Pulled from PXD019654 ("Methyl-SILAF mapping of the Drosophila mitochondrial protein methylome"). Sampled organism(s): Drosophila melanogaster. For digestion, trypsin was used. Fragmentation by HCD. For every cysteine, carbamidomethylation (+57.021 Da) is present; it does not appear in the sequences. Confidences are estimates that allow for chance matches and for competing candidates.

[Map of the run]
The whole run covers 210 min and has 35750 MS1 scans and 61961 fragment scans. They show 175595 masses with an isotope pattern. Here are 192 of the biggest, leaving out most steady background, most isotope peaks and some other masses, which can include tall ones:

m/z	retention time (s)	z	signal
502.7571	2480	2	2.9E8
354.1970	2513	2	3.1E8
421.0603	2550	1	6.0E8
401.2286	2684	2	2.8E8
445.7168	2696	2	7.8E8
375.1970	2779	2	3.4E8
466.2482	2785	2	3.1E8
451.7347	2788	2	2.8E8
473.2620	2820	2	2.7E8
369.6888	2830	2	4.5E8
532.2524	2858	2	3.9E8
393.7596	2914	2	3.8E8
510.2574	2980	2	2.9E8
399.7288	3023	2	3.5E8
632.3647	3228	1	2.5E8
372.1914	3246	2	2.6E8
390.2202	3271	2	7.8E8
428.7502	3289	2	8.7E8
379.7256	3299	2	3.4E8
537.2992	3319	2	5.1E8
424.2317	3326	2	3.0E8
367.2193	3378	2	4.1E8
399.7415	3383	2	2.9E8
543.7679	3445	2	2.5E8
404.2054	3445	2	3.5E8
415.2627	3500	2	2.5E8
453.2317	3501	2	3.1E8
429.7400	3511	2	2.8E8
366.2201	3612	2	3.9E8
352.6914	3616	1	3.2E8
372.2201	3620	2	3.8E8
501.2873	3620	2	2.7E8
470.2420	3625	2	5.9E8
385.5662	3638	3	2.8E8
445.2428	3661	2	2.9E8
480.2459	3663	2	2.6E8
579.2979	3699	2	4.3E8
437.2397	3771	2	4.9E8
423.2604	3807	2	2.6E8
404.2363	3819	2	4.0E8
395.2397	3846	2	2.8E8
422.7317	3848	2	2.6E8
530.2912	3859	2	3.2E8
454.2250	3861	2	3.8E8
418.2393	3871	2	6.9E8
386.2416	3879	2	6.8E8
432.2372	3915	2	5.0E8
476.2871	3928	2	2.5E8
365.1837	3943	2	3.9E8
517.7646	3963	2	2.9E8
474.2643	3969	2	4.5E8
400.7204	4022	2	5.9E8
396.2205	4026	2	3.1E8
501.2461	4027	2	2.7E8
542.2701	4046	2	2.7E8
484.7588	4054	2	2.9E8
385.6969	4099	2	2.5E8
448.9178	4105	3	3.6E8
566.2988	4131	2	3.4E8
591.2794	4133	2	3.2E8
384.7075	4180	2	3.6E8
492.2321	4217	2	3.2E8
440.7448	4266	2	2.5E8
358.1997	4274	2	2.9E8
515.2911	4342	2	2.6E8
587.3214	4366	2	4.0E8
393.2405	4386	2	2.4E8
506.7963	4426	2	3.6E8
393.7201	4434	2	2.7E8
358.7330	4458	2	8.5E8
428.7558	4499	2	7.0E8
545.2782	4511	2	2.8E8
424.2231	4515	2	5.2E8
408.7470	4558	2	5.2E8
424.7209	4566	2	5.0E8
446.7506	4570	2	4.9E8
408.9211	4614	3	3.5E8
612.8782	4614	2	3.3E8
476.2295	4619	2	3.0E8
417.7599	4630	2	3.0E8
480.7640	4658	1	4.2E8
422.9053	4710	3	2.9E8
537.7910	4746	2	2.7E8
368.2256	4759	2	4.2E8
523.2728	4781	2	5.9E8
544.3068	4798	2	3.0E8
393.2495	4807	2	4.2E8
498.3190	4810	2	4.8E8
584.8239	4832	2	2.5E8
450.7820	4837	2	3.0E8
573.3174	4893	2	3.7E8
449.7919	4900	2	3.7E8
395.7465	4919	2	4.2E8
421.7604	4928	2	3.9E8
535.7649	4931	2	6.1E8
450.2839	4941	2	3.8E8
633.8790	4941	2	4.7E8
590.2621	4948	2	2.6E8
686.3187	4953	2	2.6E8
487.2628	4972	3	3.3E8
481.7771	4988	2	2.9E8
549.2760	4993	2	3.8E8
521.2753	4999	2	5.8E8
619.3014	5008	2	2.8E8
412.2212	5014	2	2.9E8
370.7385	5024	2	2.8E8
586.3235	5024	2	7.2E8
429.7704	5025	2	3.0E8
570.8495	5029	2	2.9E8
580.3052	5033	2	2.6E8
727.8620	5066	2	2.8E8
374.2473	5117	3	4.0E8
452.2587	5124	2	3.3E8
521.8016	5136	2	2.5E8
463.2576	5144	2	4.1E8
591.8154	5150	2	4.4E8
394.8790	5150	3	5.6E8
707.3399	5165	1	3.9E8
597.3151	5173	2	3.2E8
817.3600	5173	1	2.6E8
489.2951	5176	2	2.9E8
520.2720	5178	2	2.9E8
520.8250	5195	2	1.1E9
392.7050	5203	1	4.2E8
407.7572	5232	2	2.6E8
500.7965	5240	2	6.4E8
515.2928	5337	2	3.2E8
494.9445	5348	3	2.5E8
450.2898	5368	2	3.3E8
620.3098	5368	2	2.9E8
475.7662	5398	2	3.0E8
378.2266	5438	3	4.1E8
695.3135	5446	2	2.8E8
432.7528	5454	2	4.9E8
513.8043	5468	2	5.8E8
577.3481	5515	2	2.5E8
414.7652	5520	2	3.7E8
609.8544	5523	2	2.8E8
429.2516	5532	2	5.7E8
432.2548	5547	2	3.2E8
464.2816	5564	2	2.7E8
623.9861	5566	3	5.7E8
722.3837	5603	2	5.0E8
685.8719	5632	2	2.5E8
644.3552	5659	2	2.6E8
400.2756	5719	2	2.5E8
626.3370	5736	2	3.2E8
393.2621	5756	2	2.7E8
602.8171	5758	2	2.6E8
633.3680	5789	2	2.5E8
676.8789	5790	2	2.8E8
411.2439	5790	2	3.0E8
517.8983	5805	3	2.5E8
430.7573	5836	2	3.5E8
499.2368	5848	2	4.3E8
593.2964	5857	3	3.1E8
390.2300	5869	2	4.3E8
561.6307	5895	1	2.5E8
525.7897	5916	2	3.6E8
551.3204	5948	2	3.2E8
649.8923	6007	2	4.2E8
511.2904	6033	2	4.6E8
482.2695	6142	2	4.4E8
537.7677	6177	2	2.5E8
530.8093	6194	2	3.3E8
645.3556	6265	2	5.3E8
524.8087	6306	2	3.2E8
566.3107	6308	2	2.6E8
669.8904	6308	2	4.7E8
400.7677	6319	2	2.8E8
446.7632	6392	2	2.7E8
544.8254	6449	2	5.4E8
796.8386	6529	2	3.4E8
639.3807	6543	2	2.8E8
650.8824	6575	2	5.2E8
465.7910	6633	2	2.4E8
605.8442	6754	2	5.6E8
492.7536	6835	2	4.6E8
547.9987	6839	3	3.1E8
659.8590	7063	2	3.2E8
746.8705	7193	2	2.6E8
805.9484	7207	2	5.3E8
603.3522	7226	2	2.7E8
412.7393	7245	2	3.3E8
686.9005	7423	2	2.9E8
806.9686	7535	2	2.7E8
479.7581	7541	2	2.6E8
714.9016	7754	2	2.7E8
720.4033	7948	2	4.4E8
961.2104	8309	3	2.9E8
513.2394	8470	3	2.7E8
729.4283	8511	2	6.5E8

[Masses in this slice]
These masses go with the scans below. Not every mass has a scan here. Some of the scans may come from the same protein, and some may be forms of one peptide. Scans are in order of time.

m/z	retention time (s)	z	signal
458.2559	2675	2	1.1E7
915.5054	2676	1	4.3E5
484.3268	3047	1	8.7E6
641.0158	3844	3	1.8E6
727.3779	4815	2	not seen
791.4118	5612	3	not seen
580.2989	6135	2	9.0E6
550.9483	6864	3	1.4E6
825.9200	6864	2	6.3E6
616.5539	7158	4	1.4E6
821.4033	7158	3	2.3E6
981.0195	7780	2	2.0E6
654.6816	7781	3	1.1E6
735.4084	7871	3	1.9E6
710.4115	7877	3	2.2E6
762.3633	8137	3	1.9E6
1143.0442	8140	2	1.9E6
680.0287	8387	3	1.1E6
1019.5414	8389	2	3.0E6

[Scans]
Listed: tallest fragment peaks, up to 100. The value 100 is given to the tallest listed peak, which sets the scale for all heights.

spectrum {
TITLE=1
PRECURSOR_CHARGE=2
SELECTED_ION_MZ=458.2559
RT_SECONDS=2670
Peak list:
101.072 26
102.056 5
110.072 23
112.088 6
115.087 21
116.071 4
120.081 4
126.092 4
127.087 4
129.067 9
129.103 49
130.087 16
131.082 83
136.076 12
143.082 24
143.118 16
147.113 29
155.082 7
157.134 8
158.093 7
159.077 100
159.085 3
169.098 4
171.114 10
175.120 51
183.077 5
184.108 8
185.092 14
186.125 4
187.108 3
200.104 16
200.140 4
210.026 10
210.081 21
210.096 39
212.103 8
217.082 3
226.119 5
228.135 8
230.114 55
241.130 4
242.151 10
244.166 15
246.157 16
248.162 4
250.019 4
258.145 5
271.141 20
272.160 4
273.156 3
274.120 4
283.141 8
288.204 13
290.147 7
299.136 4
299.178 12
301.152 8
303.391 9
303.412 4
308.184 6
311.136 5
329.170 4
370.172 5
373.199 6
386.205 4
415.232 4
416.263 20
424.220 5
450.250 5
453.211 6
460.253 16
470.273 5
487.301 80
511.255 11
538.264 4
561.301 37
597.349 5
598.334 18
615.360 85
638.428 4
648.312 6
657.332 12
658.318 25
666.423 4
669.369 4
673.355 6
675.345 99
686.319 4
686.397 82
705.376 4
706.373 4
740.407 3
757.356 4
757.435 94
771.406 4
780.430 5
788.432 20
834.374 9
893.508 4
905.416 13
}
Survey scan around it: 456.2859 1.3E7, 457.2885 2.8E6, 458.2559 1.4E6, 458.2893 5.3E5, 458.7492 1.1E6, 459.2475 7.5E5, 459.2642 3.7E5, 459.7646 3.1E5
Peak annotations: y1 175.12 | y2 288.20 | y3 416.26 | y4 487.30 | y5 615.36 | y5 2+ 308.18 | y6 686.40 | y7 757.44 | b2 159.08 | b3 230.11 | b4 301.15 | y1-NH3 158.09 | y4-NH3 470.27 | y5-NH3 598.33 | y6-NH3 669.37 | y7-NH3 740.41 | b3-H2O 212.10 | b4-H2O 283.14 | a2 131.08 | a4 273.16 | int(AA-CO) 115.09 | int(AA) 143.08 | int(AQ) 200.10 | int(QL) 242.15 | int(AAQ) 271.14 | immonium Q 101.07 | immonium R-NH3 112.09
Peptide matches: {"SAAAQAQLR": "secure"}

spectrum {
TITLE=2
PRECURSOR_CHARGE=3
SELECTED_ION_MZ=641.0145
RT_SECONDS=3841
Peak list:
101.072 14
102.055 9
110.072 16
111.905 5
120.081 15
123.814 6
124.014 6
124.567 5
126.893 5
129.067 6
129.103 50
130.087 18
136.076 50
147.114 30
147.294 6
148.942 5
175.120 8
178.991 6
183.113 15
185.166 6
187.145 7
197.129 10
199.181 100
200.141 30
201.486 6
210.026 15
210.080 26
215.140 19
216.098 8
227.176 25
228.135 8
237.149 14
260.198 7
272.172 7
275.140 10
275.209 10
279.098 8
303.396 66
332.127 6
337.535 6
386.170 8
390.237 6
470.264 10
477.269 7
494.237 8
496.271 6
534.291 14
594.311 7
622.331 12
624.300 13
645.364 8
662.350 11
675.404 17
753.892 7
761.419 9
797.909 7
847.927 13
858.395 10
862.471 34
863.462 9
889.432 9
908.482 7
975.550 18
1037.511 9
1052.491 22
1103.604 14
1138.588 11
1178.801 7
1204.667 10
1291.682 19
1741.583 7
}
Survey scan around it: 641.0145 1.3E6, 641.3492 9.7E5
Peak annotations: y1 147.11 | y2 275.21 | y3 390.24 | y4 477.27 | y5 534.29 | y6 662.35 | y7 761.42 | y8 862.47 | y9 975.55 | y10 1103.60 | y11 1204.67 | y12 1291.68 | y14 2+ 753.89 | y16 2+ 847.93 | b2 227.18 | y1-H2O 129.10 | y1-NH3 130.09 | a2 199.18 | immonium Q 101.07
Peptide matches: {"IITSSQSTQITVQGSDKK": "secure"}

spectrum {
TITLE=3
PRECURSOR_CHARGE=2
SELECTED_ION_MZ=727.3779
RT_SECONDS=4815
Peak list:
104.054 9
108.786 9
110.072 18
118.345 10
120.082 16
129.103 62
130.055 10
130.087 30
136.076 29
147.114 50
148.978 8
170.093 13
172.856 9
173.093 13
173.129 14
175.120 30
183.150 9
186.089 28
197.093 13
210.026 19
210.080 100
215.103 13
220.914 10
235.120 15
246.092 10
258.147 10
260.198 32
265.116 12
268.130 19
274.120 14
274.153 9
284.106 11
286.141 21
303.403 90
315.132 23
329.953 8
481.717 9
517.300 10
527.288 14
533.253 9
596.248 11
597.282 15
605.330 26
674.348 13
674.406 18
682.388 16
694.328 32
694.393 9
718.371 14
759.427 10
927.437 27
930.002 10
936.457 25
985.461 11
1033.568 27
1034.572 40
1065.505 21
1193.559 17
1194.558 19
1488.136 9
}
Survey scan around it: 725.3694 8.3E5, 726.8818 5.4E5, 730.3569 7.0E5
Peak annotations: y1 147.11 | y2 260.20 | y4 517.30 | y6 759.43 | b6 694.33 | b8 936.46 | b9 1065.51 | b9 2+ 533.25 | b10 1193.56 | b10 2+ 597.28 | y1-H2O 129.10 | y1-NH3 130.09 | precursor-NH3 2+ 718.37 | int(DLG) 286.14 | immonium H 110.07 | b10 13C 1194.56
Peptide matches: {"HRDLGDLEEQLK at M+1": "favoured"}

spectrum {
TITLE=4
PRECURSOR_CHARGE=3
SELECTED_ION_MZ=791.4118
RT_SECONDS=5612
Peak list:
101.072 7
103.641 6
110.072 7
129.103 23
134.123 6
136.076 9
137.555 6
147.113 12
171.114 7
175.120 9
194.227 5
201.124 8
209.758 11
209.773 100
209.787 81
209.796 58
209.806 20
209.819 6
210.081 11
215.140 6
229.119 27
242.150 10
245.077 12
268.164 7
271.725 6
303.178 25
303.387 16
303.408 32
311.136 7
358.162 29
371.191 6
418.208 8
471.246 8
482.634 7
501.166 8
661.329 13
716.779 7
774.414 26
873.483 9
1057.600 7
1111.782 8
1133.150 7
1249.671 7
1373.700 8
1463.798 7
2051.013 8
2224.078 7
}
Peak annotations: y1 175.12 | y2 303.18 | y3 418.21 | y5 661.33 | y6 774.41 | y7 873.48 | y9 1057.60 | y13 1373.70 | b2 229.12 | b3 358.16 | b4 471.25 | b20-NH3 2051.01 | a2 201.12 | int(ELQ) 371.19 | immonium Q 101.07
Peptide matches: {"LDELQAQQAGSGDIAVLKDDQR at M+2": "secure"}

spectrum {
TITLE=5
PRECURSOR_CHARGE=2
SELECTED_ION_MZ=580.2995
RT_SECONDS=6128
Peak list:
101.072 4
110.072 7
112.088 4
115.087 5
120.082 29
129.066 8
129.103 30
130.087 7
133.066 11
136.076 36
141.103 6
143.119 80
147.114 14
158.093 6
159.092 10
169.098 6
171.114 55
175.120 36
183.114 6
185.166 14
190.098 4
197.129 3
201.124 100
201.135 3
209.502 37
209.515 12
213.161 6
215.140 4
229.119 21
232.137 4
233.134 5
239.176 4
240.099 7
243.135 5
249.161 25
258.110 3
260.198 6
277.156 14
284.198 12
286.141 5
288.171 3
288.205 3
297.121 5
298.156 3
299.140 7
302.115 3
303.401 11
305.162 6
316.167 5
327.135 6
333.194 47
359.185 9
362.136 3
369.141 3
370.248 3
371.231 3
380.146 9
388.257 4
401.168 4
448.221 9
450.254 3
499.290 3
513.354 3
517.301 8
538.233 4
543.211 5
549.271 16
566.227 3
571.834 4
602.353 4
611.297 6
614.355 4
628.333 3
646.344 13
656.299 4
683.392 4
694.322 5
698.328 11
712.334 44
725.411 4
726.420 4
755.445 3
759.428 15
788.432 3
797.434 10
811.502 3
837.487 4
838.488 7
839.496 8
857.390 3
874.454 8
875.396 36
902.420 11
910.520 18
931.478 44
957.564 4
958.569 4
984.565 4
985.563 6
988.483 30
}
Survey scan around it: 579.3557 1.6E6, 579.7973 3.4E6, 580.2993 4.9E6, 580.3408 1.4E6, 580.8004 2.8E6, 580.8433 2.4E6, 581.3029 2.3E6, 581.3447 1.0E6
Peak annotations: y1 147.11 | y2 260.20 | y3 388.26 | y4 517.30 | y5 646.34 | y6 759.43 | y7 874.45 | y8 931.48 | b2 229.12 | b3 286.14 | b4 401.17 | y1-H2O 129.10 | y1-NH3 130.09 | y3-H2O 370.25 | y3-NH3 371.23 | y4-H2O 499.29 | y5-H2O 628.33 | a2 201.12 | immonium Q 101.07
Peptide matches: {"DLGDLEEQLK": "secure"}

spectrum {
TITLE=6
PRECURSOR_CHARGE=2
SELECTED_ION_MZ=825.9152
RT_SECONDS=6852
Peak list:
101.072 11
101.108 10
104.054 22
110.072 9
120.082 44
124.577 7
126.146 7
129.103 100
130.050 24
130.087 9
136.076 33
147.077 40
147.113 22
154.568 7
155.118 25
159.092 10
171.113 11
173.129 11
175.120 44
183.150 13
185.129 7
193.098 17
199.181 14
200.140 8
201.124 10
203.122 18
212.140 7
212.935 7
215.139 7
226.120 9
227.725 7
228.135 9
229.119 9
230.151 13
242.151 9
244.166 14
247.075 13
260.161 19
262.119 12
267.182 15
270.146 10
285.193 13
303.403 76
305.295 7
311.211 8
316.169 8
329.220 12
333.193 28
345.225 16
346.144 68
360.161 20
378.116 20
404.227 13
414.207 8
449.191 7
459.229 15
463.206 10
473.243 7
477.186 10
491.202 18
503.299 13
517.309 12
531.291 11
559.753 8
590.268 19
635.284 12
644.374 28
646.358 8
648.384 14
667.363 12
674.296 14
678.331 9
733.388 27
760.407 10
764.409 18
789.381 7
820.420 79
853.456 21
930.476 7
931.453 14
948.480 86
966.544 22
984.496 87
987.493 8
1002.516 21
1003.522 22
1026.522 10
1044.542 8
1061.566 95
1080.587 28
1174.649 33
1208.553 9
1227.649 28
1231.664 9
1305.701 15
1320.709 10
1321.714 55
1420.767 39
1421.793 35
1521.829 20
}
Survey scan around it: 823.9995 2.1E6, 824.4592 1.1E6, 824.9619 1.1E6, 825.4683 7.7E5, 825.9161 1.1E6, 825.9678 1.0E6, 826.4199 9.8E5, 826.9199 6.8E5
Peak annotations: y1 175.12 | y3 404.23 | y4 517.31 | y5 646.36 | y6 733.39 | y7 820.42 | y8 948.48 | y9 1061.57 | y9 2+ 531.29 | y10 1174.65 | y11 1305.70 | b3 346.14 | b4 477.19 | b5 590.27 | y8-H2O 930.48 | y8-NH3 931.45 | y9-NH3 1044.54 | a2 203.12 | a4 449.19 | int(DML) 360.16 | int(MDM) 378.12 | int(DMLL) 473.24 | int(MDML) 491.20 | immonium Q 101.07 | immonium M 104.05
Peptide matches: {"VMDMLLQSSELTQR": "secure"}

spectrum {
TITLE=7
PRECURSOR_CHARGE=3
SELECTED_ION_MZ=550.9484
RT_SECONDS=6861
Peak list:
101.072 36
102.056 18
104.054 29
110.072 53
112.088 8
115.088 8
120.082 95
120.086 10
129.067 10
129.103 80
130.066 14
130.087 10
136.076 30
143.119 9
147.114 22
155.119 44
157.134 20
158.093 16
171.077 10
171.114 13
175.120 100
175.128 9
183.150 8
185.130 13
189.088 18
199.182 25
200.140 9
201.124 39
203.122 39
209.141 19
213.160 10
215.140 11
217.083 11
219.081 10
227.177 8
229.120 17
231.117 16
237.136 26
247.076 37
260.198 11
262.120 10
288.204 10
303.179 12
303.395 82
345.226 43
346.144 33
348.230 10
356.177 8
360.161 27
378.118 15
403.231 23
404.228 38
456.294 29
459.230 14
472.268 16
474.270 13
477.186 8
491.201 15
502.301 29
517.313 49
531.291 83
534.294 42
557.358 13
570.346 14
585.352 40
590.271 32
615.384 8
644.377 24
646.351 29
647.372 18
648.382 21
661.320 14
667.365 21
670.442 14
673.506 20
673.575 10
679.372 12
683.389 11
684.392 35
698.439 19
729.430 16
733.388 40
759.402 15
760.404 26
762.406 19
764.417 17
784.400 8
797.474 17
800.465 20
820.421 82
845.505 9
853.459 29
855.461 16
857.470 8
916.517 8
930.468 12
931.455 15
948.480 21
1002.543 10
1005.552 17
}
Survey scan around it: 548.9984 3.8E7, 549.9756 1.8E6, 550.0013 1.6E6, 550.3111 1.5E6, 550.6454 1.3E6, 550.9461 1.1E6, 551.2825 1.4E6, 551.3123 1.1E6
The same neutral mass as scan 6, at another charge and at about the same time. Recurring here: scan 6's y1, y3, y4, y5, y6, y7, y8 and y9 2+.
Peak annotations: y1 175.12 | y2 303.18 | y3 404.23 | y4 517.31 | y5 646.35 | y6 733.39 | y7 820.42 | y8 948.48 | y9 2+ 531.29 | b2 231.12 | b3 346.14 | b4 477.19 | b5 590.27 | y1-NH3 158.09 | y8-H2O 930.47 | y8-NH3 931.46 | a2 203.12 | int(DML) 360.16 | int(MDM) 378.12 | int(MDML) 491.20 | immonium Q 101.07 | immonium E 102.06 | immonium M 104.05 | immonium R-NH3 112.09
Peptide matches: {"VMDMLLQSSELTQR": "secure"}

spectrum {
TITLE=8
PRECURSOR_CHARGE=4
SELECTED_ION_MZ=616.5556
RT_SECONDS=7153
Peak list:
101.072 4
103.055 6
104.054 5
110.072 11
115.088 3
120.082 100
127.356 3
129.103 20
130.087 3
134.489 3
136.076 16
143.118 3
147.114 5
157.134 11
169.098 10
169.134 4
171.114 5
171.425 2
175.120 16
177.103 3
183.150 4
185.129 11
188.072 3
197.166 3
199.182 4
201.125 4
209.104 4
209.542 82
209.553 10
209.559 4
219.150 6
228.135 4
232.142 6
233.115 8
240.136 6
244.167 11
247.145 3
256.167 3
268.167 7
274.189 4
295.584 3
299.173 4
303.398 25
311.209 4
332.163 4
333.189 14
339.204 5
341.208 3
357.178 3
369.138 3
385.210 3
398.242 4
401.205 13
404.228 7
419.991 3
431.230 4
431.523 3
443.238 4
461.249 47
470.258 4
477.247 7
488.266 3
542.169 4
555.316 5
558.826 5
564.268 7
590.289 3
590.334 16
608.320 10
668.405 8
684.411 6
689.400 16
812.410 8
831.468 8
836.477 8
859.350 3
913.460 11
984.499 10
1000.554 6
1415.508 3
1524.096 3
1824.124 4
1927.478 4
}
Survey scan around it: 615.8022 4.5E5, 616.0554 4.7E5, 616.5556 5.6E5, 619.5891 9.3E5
Peak annotations: y1 175.12 | y2 232.14 | y3 333.19 | y4 404.23 | y5 461.25 | y6 608.32 | y8 812.41 | y9 913.46 | y10 984.50 | b4 477.25 | b5 590.33 | b6 689.40 | b7 836.48 | y5-H2O 443.24 | int(AL-CO) 157.13 | int(AL) 185.13 | int(HA) 209.10 | int(VF-CO) 219.15 | int(VF) 247.15 | int(NAL) 299.17 | int(CHA) 369.14 | int(NALV) 398.24 | int(DECH) 542.17 | immonium H 110.07 | immonium F 120.08 | immonium Y 136.08
Peptide matches: {"KYNALVFVDECHATGFFGATGR at M+3": "secure"}

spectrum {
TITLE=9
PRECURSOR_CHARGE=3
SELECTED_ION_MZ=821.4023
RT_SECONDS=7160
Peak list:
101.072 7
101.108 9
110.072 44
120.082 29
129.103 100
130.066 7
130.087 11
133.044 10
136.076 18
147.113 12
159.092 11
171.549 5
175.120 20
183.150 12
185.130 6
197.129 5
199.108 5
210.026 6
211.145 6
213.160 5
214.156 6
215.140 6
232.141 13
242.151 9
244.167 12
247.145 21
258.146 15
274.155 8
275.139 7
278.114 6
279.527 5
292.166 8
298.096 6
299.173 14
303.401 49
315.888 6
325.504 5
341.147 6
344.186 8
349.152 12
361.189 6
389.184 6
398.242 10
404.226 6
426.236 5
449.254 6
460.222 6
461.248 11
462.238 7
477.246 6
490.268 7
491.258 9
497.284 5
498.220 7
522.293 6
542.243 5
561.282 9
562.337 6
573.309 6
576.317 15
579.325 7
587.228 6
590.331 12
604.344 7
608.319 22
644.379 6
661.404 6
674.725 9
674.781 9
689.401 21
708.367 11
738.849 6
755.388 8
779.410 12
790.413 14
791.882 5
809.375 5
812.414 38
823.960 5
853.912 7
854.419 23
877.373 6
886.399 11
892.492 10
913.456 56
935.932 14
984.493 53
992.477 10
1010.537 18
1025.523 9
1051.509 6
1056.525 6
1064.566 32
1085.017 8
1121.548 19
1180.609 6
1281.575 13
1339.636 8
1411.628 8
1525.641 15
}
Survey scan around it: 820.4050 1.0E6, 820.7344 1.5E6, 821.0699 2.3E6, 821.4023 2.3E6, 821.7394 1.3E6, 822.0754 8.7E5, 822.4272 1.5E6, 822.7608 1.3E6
Peak annotations: y1 175.12 | y2 232.14 | y4 404.23 | y5 461.25 | y6 608.32 | y7 755.39 | y8 812.41 | y9 913.46 | y10 984.49 | y11 1121.55 | y11 2+ 561.28 | y12 1281.58 | y14 1525.64 | y16 2+ 886.40 | y17 2+ 935.93 | y18 2+ 992.48 | y20 2+ 1085.02 | b2 292.17 | b4 477.25 | b5 590.33 | b6 689.40 | b11 1339.64 | b12 2+ 738.85 | b2-H2O 274.16 | b2-NH3 275.14 | b3-NH3 389.18 | b4-NH3 460.22 | b5-NH3 573.31 | a1 101.11 | a4 449.25 | a5 562.34 | a6 661.40 | int(AL) 185.13 | int(LV) 213.16 | int(VF) 247.15 | int(YN) 278.11 | int(CH) 298.10 | int(NAL) 299.17 | int(YNA) 349.15 | int(NALV) 398.24 | int(YNAL) 462.24 | immonium H 110.07 | immonium F 120.08 | immonium C(cam) 133.04 | immonium Y 136.08
Peptide matches: {"KYNALVFVDECHATGFFGATGR at M+2": "secure"}

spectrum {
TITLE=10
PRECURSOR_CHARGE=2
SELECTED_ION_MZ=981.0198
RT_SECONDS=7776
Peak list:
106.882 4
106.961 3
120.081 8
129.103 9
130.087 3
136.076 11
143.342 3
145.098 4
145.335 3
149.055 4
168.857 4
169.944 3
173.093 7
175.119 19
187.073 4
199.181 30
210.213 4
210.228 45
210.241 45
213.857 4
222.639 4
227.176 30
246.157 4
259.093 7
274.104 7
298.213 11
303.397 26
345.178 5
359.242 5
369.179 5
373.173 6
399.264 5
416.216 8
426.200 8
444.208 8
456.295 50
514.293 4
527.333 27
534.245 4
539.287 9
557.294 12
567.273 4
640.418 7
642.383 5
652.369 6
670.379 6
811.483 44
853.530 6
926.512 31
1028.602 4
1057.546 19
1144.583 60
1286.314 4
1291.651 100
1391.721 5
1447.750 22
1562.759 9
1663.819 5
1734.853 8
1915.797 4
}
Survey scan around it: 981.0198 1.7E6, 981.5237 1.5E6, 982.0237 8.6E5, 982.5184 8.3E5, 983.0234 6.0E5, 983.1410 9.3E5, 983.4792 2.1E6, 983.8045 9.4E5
Peak annotations: y1 175.12 | y2 246.16 | y3 359.24 | y4 456.30 | y5 527.33 | y6 640.42 | y8 811.48 | y9 926.51 | y10 1057.55 | y11 1144.58 | y12 1291.65 | y14 1447.75 | y15 1562.76 | y16 1663.82 | y17 1734.85 | b2 227.18 | b3 298.21 | b4 399.26 | b5 514.29 | b7 670.38 | b7-H2O 652.37 | a2 199.18 | a7 642.38 | int(AT-CO) 145.10 | int(AT) 173.09 | int(TDG) 274.10 | int(TDGV) 373.17 | immonium F 120.08
Peptide matches: {"LIATDGVFSMDGNIAPLAR": "secure"}

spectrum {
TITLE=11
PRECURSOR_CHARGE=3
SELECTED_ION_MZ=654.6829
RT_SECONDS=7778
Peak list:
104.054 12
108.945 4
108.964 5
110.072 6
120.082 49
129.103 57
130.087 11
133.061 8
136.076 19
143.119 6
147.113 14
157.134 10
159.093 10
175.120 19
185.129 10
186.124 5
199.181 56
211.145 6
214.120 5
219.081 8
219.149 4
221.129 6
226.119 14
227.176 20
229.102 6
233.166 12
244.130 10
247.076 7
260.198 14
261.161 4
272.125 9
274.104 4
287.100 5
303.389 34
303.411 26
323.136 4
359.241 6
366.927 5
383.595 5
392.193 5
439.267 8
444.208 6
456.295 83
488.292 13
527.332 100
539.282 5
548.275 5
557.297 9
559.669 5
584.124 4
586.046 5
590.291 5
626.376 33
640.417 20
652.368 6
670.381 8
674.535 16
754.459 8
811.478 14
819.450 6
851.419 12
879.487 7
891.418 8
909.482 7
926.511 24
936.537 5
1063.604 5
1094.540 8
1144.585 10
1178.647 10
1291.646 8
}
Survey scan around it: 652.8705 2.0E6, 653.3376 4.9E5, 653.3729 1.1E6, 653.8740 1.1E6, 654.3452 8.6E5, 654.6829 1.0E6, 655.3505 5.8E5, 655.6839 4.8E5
Peak annotations: y1 175.12 | y3 359.24 | y4 456.30 | y5 527.33 | y6 640.42 | y7 754.46 | y8 811.48 | y9 926.51 | y11 1144.59 | y12 1291.65 | b2 227.18 | b7 670.38 | y4-NH3 439.27 | y9-NH3 909.48 | b7-H2O 652.37 | a2 199.18 | int(IA-CO) 157.13 | int(IA) 185.13 | int(PL) 211.15 | int(SM) 219.08 | int(MD) 247.08 | int(DGV) 272.13 | int(TDG) 274.10 | int(DGN) 287.10 | immonium M 104.05 | immonium F 120.08
Peptide matches: {"LIATDGVFSMDGNIAPLAR at M+1": "secure"}

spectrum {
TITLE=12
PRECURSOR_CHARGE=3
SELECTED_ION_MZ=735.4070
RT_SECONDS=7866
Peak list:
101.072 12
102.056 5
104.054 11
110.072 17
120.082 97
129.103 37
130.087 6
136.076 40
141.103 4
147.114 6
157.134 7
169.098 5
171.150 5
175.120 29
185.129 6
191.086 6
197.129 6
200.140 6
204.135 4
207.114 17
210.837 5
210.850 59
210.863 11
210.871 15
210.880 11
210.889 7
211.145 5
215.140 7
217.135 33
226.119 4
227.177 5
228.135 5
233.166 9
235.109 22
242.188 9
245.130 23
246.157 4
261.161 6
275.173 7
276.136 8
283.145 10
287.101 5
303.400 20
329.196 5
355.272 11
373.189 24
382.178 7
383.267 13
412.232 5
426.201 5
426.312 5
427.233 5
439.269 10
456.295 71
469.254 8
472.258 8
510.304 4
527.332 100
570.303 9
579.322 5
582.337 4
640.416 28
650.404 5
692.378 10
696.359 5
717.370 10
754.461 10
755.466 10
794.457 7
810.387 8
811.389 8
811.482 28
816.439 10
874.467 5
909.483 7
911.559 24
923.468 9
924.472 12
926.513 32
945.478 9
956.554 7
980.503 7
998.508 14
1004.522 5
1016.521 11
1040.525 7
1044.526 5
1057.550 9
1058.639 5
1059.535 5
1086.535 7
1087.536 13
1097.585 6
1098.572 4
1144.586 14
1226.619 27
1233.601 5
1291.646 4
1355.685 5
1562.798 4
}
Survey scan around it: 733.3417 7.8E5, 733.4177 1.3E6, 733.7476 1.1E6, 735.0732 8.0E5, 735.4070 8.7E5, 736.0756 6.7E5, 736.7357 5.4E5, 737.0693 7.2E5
Peak annotations: y1 175.12 | y2 246.16 | y4 456.30 | y5 527.33 | y6 640.42 | y7 754.46 | y8 811.48 | y9 926.51 | y10 1057.55 | y11 1144.59 | y12 1291.65 | y18 2+ 924.47 | b2 242.19 | b3 355.27 | b7 755.47 | b9 911.56 | b10 1058.64 | b15 1562.80 | y4-NH3 439.27 | y5-NH3 510.30 | y8-NH3 794.46 | y9-NH3 909.48 | y10-NH3 1040.53 | int(AP-CO) 141.10 | int(IA-CO) 157.13 | int(AP) 169.10 | int(IA) 185.13 | int(NI-CO) 200.14 | int(FS-CO) 207.11 | int(PL) 211.15 | int(LI) 227.18 | int(NI) 228.14 | int(FS) 235.11 | int(DGN) 287.10 | int(KLIA) 426.31 | immonium M 104.05 | immonium F 120.08
Peptide matches: {"LKLIATDGVFSMDGNIAPLAR at M+2": "secure"}

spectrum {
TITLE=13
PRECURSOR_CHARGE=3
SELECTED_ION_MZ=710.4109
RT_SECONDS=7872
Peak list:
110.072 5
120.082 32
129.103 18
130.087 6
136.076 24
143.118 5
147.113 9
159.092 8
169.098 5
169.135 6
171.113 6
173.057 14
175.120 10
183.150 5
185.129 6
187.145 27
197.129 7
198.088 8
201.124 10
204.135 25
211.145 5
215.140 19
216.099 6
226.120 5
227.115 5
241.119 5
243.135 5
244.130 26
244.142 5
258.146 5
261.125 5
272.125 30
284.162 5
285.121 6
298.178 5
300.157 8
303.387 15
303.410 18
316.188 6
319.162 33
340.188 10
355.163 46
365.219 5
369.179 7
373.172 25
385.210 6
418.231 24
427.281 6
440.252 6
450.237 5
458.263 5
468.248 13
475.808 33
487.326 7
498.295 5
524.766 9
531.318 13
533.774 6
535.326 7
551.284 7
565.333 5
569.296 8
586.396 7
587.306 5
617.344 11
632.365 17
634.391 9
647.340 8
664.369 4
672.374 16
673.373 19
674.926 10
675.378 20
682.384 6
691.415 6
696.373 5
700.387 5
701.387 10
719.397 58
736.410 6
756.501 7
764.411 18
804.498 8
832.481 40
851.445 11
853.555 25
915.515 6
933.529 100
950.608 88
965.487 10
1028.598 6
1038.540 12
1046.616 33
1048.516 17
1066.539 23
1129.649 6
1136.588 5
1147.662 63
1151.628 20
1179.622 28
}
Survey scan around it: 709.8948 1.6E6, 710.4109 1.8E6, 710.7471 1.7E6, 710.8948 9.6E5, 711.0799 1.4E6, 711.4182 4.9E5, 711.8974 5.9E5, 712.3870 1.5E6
Peak annotations: y1 147.11 | y5 487.33 | y6 586.40 | y8 756.50 | y9 853.56 | y9 2+ 427.28 | y10 950.61 | y10 2+ 475.81 | b2 244.14 | b5 617.34 | b6 764.41 | b7 851.45 | b8 965.49 | b9 1066.54 | b9 2+ 533.77 | b10 1179.62 | y1-H2O 129.10 | y1-NH3 130.09 | b2-NH3 227.12 | b9-H2O 2+ 524.77 | a9 1038.54 | a10 1151.63 | int(PPAV) 365.22 | int(PPAVVA) 535.33 | immonium F 120.08 | immonium Y 136.08
Peptide matches: {"SRPYLFSNTLPPAVVAVGLK": "secure"}
Likely interfering peptide: DGVTLTLSTLVDGK [z=2] - b2 173.06 | y2 204.14 | b3 272.13 | y3 319.16 | b4 373.17 | y4 418.23 | y5 531.32 | b6 587.31 | y6 632.37 | b7 700.39 | y7 719.40 | y8 832.48 | y9 933.53 | y10 1046.62 | y11 1147.66

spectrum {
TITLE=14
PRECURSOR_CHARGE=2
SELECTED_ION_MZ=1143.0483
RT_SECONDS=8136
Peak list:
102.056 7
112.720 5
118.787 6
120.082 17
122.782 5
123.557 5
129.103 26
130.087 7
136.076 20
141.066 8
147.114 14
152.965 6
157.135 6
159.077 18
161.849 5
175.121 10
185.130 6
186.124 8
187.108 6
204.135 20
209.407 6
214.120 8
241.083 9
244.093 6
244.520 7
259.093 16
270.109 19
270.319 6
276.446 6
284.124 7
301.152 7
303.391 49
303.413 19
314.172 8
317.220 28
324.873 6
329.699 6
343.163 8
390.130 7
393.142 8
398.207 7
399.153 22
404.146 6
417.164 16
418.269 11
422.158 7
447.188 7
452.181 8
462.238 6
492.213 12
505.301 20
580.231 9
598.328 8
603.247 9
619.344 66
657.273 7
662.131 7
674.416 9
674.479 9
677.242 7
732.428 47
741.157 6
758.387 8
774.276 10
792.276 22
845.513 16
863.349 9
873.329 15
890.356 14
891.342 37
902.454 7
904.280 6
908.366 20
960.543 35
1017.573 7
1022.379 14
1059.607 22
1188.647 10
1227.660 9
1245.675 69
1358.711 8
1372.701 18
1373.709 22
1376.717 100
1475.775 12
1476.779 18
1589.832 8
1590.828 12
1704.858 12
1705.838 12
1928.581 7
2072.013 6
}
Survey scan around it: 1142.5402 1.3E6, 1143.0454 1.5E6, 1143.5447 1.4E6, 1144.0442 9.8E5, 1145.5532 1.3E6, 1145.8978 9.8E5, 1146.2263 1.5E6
Peak annotations: y1 147.11 | y2 204.14 | y3 317.22 | y4 418.27 | y5 505.30 | y6 619.34 | y7 732.43 | y8 845.51 | y9 960.54 | y10 1059.61 | y11 1188.65 | y12 1245.68 | y13 1376.72 | y14 1475.78 | y15 1589.83 | y16 1704.86 | b2 159.08 | b4 417.16 | b5 580.23 | b8 908.37 | y1-H2O 129.10 | y1-NH3 130.09 | y2-H2O 186.12 | y2-NH3 187.11 | y12-H2O 1227.66 | y13-H2O 1358.71 | b2-H2O 141.07 | b3-H2O 270.11 | b4-H2O 399.15 | b6-H2O 677.24 | b7-NH3 792.28 | b8-H2O 890.36 | b8-NH3 891.34 | b9-NH3 1022.38 | int(NV) 214.12 | int(EE-H2O) 241.08 | int(EE) 259.09 | int(YDN) 393.14 | int(EEY-H2O) 404.15 | int(EEY) 422.16 | int(YDNV) 492.21 | immonium E 102.06 | immonium Y 136.08 | y14 13C 1476.78 | y15 13C 1590.83
Peptide matches: {"GTEEYDNVMGEVDIINSTLGK at M+1": "secure"}

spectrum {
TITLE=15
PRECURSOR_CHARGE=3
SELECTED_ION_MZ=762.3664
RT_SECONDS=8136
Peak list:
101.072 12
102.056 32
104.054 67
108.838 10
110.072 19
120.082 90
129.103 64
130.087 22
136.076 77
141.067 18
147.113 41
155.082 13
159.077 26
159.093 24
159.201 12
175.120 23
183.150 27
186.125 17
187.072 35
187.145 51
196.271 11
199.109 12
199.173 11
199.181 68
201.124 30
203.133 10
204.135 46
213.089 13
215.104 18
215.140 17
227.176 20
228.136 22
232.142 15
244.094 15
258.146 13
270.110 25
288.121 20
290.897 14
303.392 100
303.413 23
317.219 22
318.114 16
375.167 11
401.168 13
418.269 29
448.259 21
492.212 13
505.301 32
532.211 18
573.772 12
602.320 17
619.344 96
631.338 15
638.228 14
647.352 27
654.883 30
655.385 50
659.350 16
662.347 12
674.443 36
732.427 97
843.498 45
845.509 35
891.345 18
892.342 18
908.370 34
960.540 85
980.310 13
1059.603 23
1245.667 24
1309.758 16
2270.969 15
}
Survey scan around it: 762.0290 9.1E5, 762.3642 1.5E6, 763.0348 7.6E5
Peak annotations: y1 147.11 | y2 204.14 | y3 317.22 | y4 418.27 | y5 505.30 | y6 619.34 | y7 732.43 | y8 845.51 | y9 960.54 | y10 1059.60 | y12 1245.67 | b2 159.08 | b3 288.12 | b8 908.37 | y1-H2O 129.10 | y1-NH3 130.09 | y2-H2O 186.13 | y4-NH3 2+ 201.12 | y6-NH3 602.32 | b2-H2O 141.07 | b3-H2O 270.11 | b8-NH3 891.35 | int(GE) 187.07 | int(TL-CO) 187.15 | int(II-CO) 199.18 | int(VD) 215.10 | int(TL) 215.14 | int(II) 227.18 | int(IN) 228.14 | int(MGE) 318.11 | int(GEVD) 401.17 | int(YDNV) 492.21 | immonium E 102.06 | immonium M 104.05 | immonium Y 136.08 | b8-NH3 13C 892.34
Peptide matches: {"GTEEYDNVMGEVDIINSTLGK at M+1": "secure"}

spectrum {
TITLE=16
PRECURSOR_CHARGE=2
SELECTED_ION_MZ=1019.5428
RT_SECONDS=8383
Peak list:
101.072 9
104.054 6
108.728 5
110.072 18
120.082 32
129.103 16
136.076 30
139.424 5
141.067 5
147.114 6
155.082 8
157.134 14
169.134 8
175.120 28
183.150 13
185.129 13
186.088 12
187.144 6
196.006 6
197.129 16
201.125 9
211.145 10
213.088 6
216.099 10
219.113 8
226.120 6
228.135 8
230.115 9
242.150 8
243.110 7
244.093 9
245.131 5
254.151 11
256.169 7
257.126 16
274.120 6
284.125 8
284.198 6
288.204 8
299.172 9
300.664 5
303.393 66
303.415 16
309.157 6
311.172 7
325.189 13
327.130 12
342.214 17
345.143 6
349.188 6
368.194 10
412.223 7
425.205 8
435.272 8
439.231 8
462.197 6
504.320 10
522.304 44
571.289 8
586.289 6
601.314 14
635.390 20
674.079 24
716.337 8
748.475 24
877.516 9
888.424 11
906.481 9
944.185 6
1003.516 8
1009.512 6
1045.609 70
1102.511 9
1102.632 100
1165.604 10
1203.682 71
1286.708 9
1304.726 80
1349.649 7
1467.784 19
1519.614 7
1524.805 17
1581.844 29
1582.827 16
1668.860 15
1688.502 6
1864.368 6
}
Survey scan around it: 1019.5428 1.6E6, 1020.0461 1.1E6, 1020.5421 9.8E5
Peak annotations: y1 175.12 | y2 288.20 | y3 435.27 | y4 522.30 | y5 635.39 | y6 748.48 | y7 877.52 | y9 1045.61 | y10 1102.63 | y11 1203.68 | y12 1304.73 | y13 1467.78 | y14 1524.81 | y15 1581.84 | y16 1668.86 | b2 185.13 | b3 242.15 | b4 299.17 | b8 571.29 | y12-H2O 1286.71 | b6-H2O 439.23 | b9-H2O 716.34 | a2 157.13 | int(GP) 155.08 | int(GGA) 186.09 | int(IS) 201.13 | int(GAS) 216.10 | int(GPA) 226.12 | int(LGG) 228.14 | immonium F 120.08 | immonium Y 136.08
Peptide matches: {"ALGGASGGYTTGPAELISFLR": "secure"}

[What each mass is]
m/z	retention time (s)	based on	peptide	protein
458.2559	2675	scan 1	SAAAQAQLR	Gcat
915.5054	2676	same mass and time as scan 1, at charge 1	SAAAQAQLR	Gcat
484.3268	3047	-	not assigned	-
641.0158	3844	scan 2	IITSSQSTQITVQGSDKK	Gcat
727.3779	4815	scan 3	HRDLGDLEEQLK at M+1 (uncertain)	Gcat, if the peptide is right
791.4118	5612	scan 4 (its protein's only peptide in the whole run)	LDELQAQQAGSGDIAVLKDDQR at M+2	Targ1 (rests on one peptide)
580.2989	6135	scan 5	DLGDLEEQLK	Gcat
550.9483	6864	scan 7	VMDMLLQSSELTQR	Gcat
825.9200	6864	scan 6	VMDMLLQSSELTQR	Gcat
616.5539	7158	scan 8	KYNALVFVDECHATGFFGATGR at M+3	Gcat
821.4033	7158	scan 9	KYNALVFVDECHATGFFGATGR at M+2	Gcat
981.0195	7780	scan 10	LIATDGVFSMDGNIAPLAR	Gcat
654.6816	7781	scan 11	LIATDGVFSMDGNIAPLAR at M+1	Gcat
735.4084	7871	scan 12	LKLIATDGVFSMDGNIAPLAR at M+2	Gcat
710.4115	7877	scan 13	SRPYLFSNTLPPAVVAVGLK	Gcat
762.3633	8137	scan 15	GTEEYDNVMGEVDIINSTLGK at M+1	Gcat
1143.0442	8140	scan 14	GTEEYDNVMGEVDIINSTLGK at M+1	Gcat
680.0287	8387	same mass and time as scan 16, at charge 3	ALGGASGGYTTGPAELISFLR	Gcat
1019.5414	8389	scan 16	ALGGASGGYTTGPAELISFLR	Gcat

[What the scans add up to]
- Scans 1, 2, 5, 6, 7, 8, 9, 10, 11, 12, 13, 14, 15 and 16: 10 peptides of 2-amino-3-ketobutyrate coenzyme A ligase, mitochondrial (Gcat, Q9VTN9). These scans cover residues 19-27, 48-65, 179-188, 194-214, 221-284 and 287-320 of its 417 residues. Scan 3 may belong here too.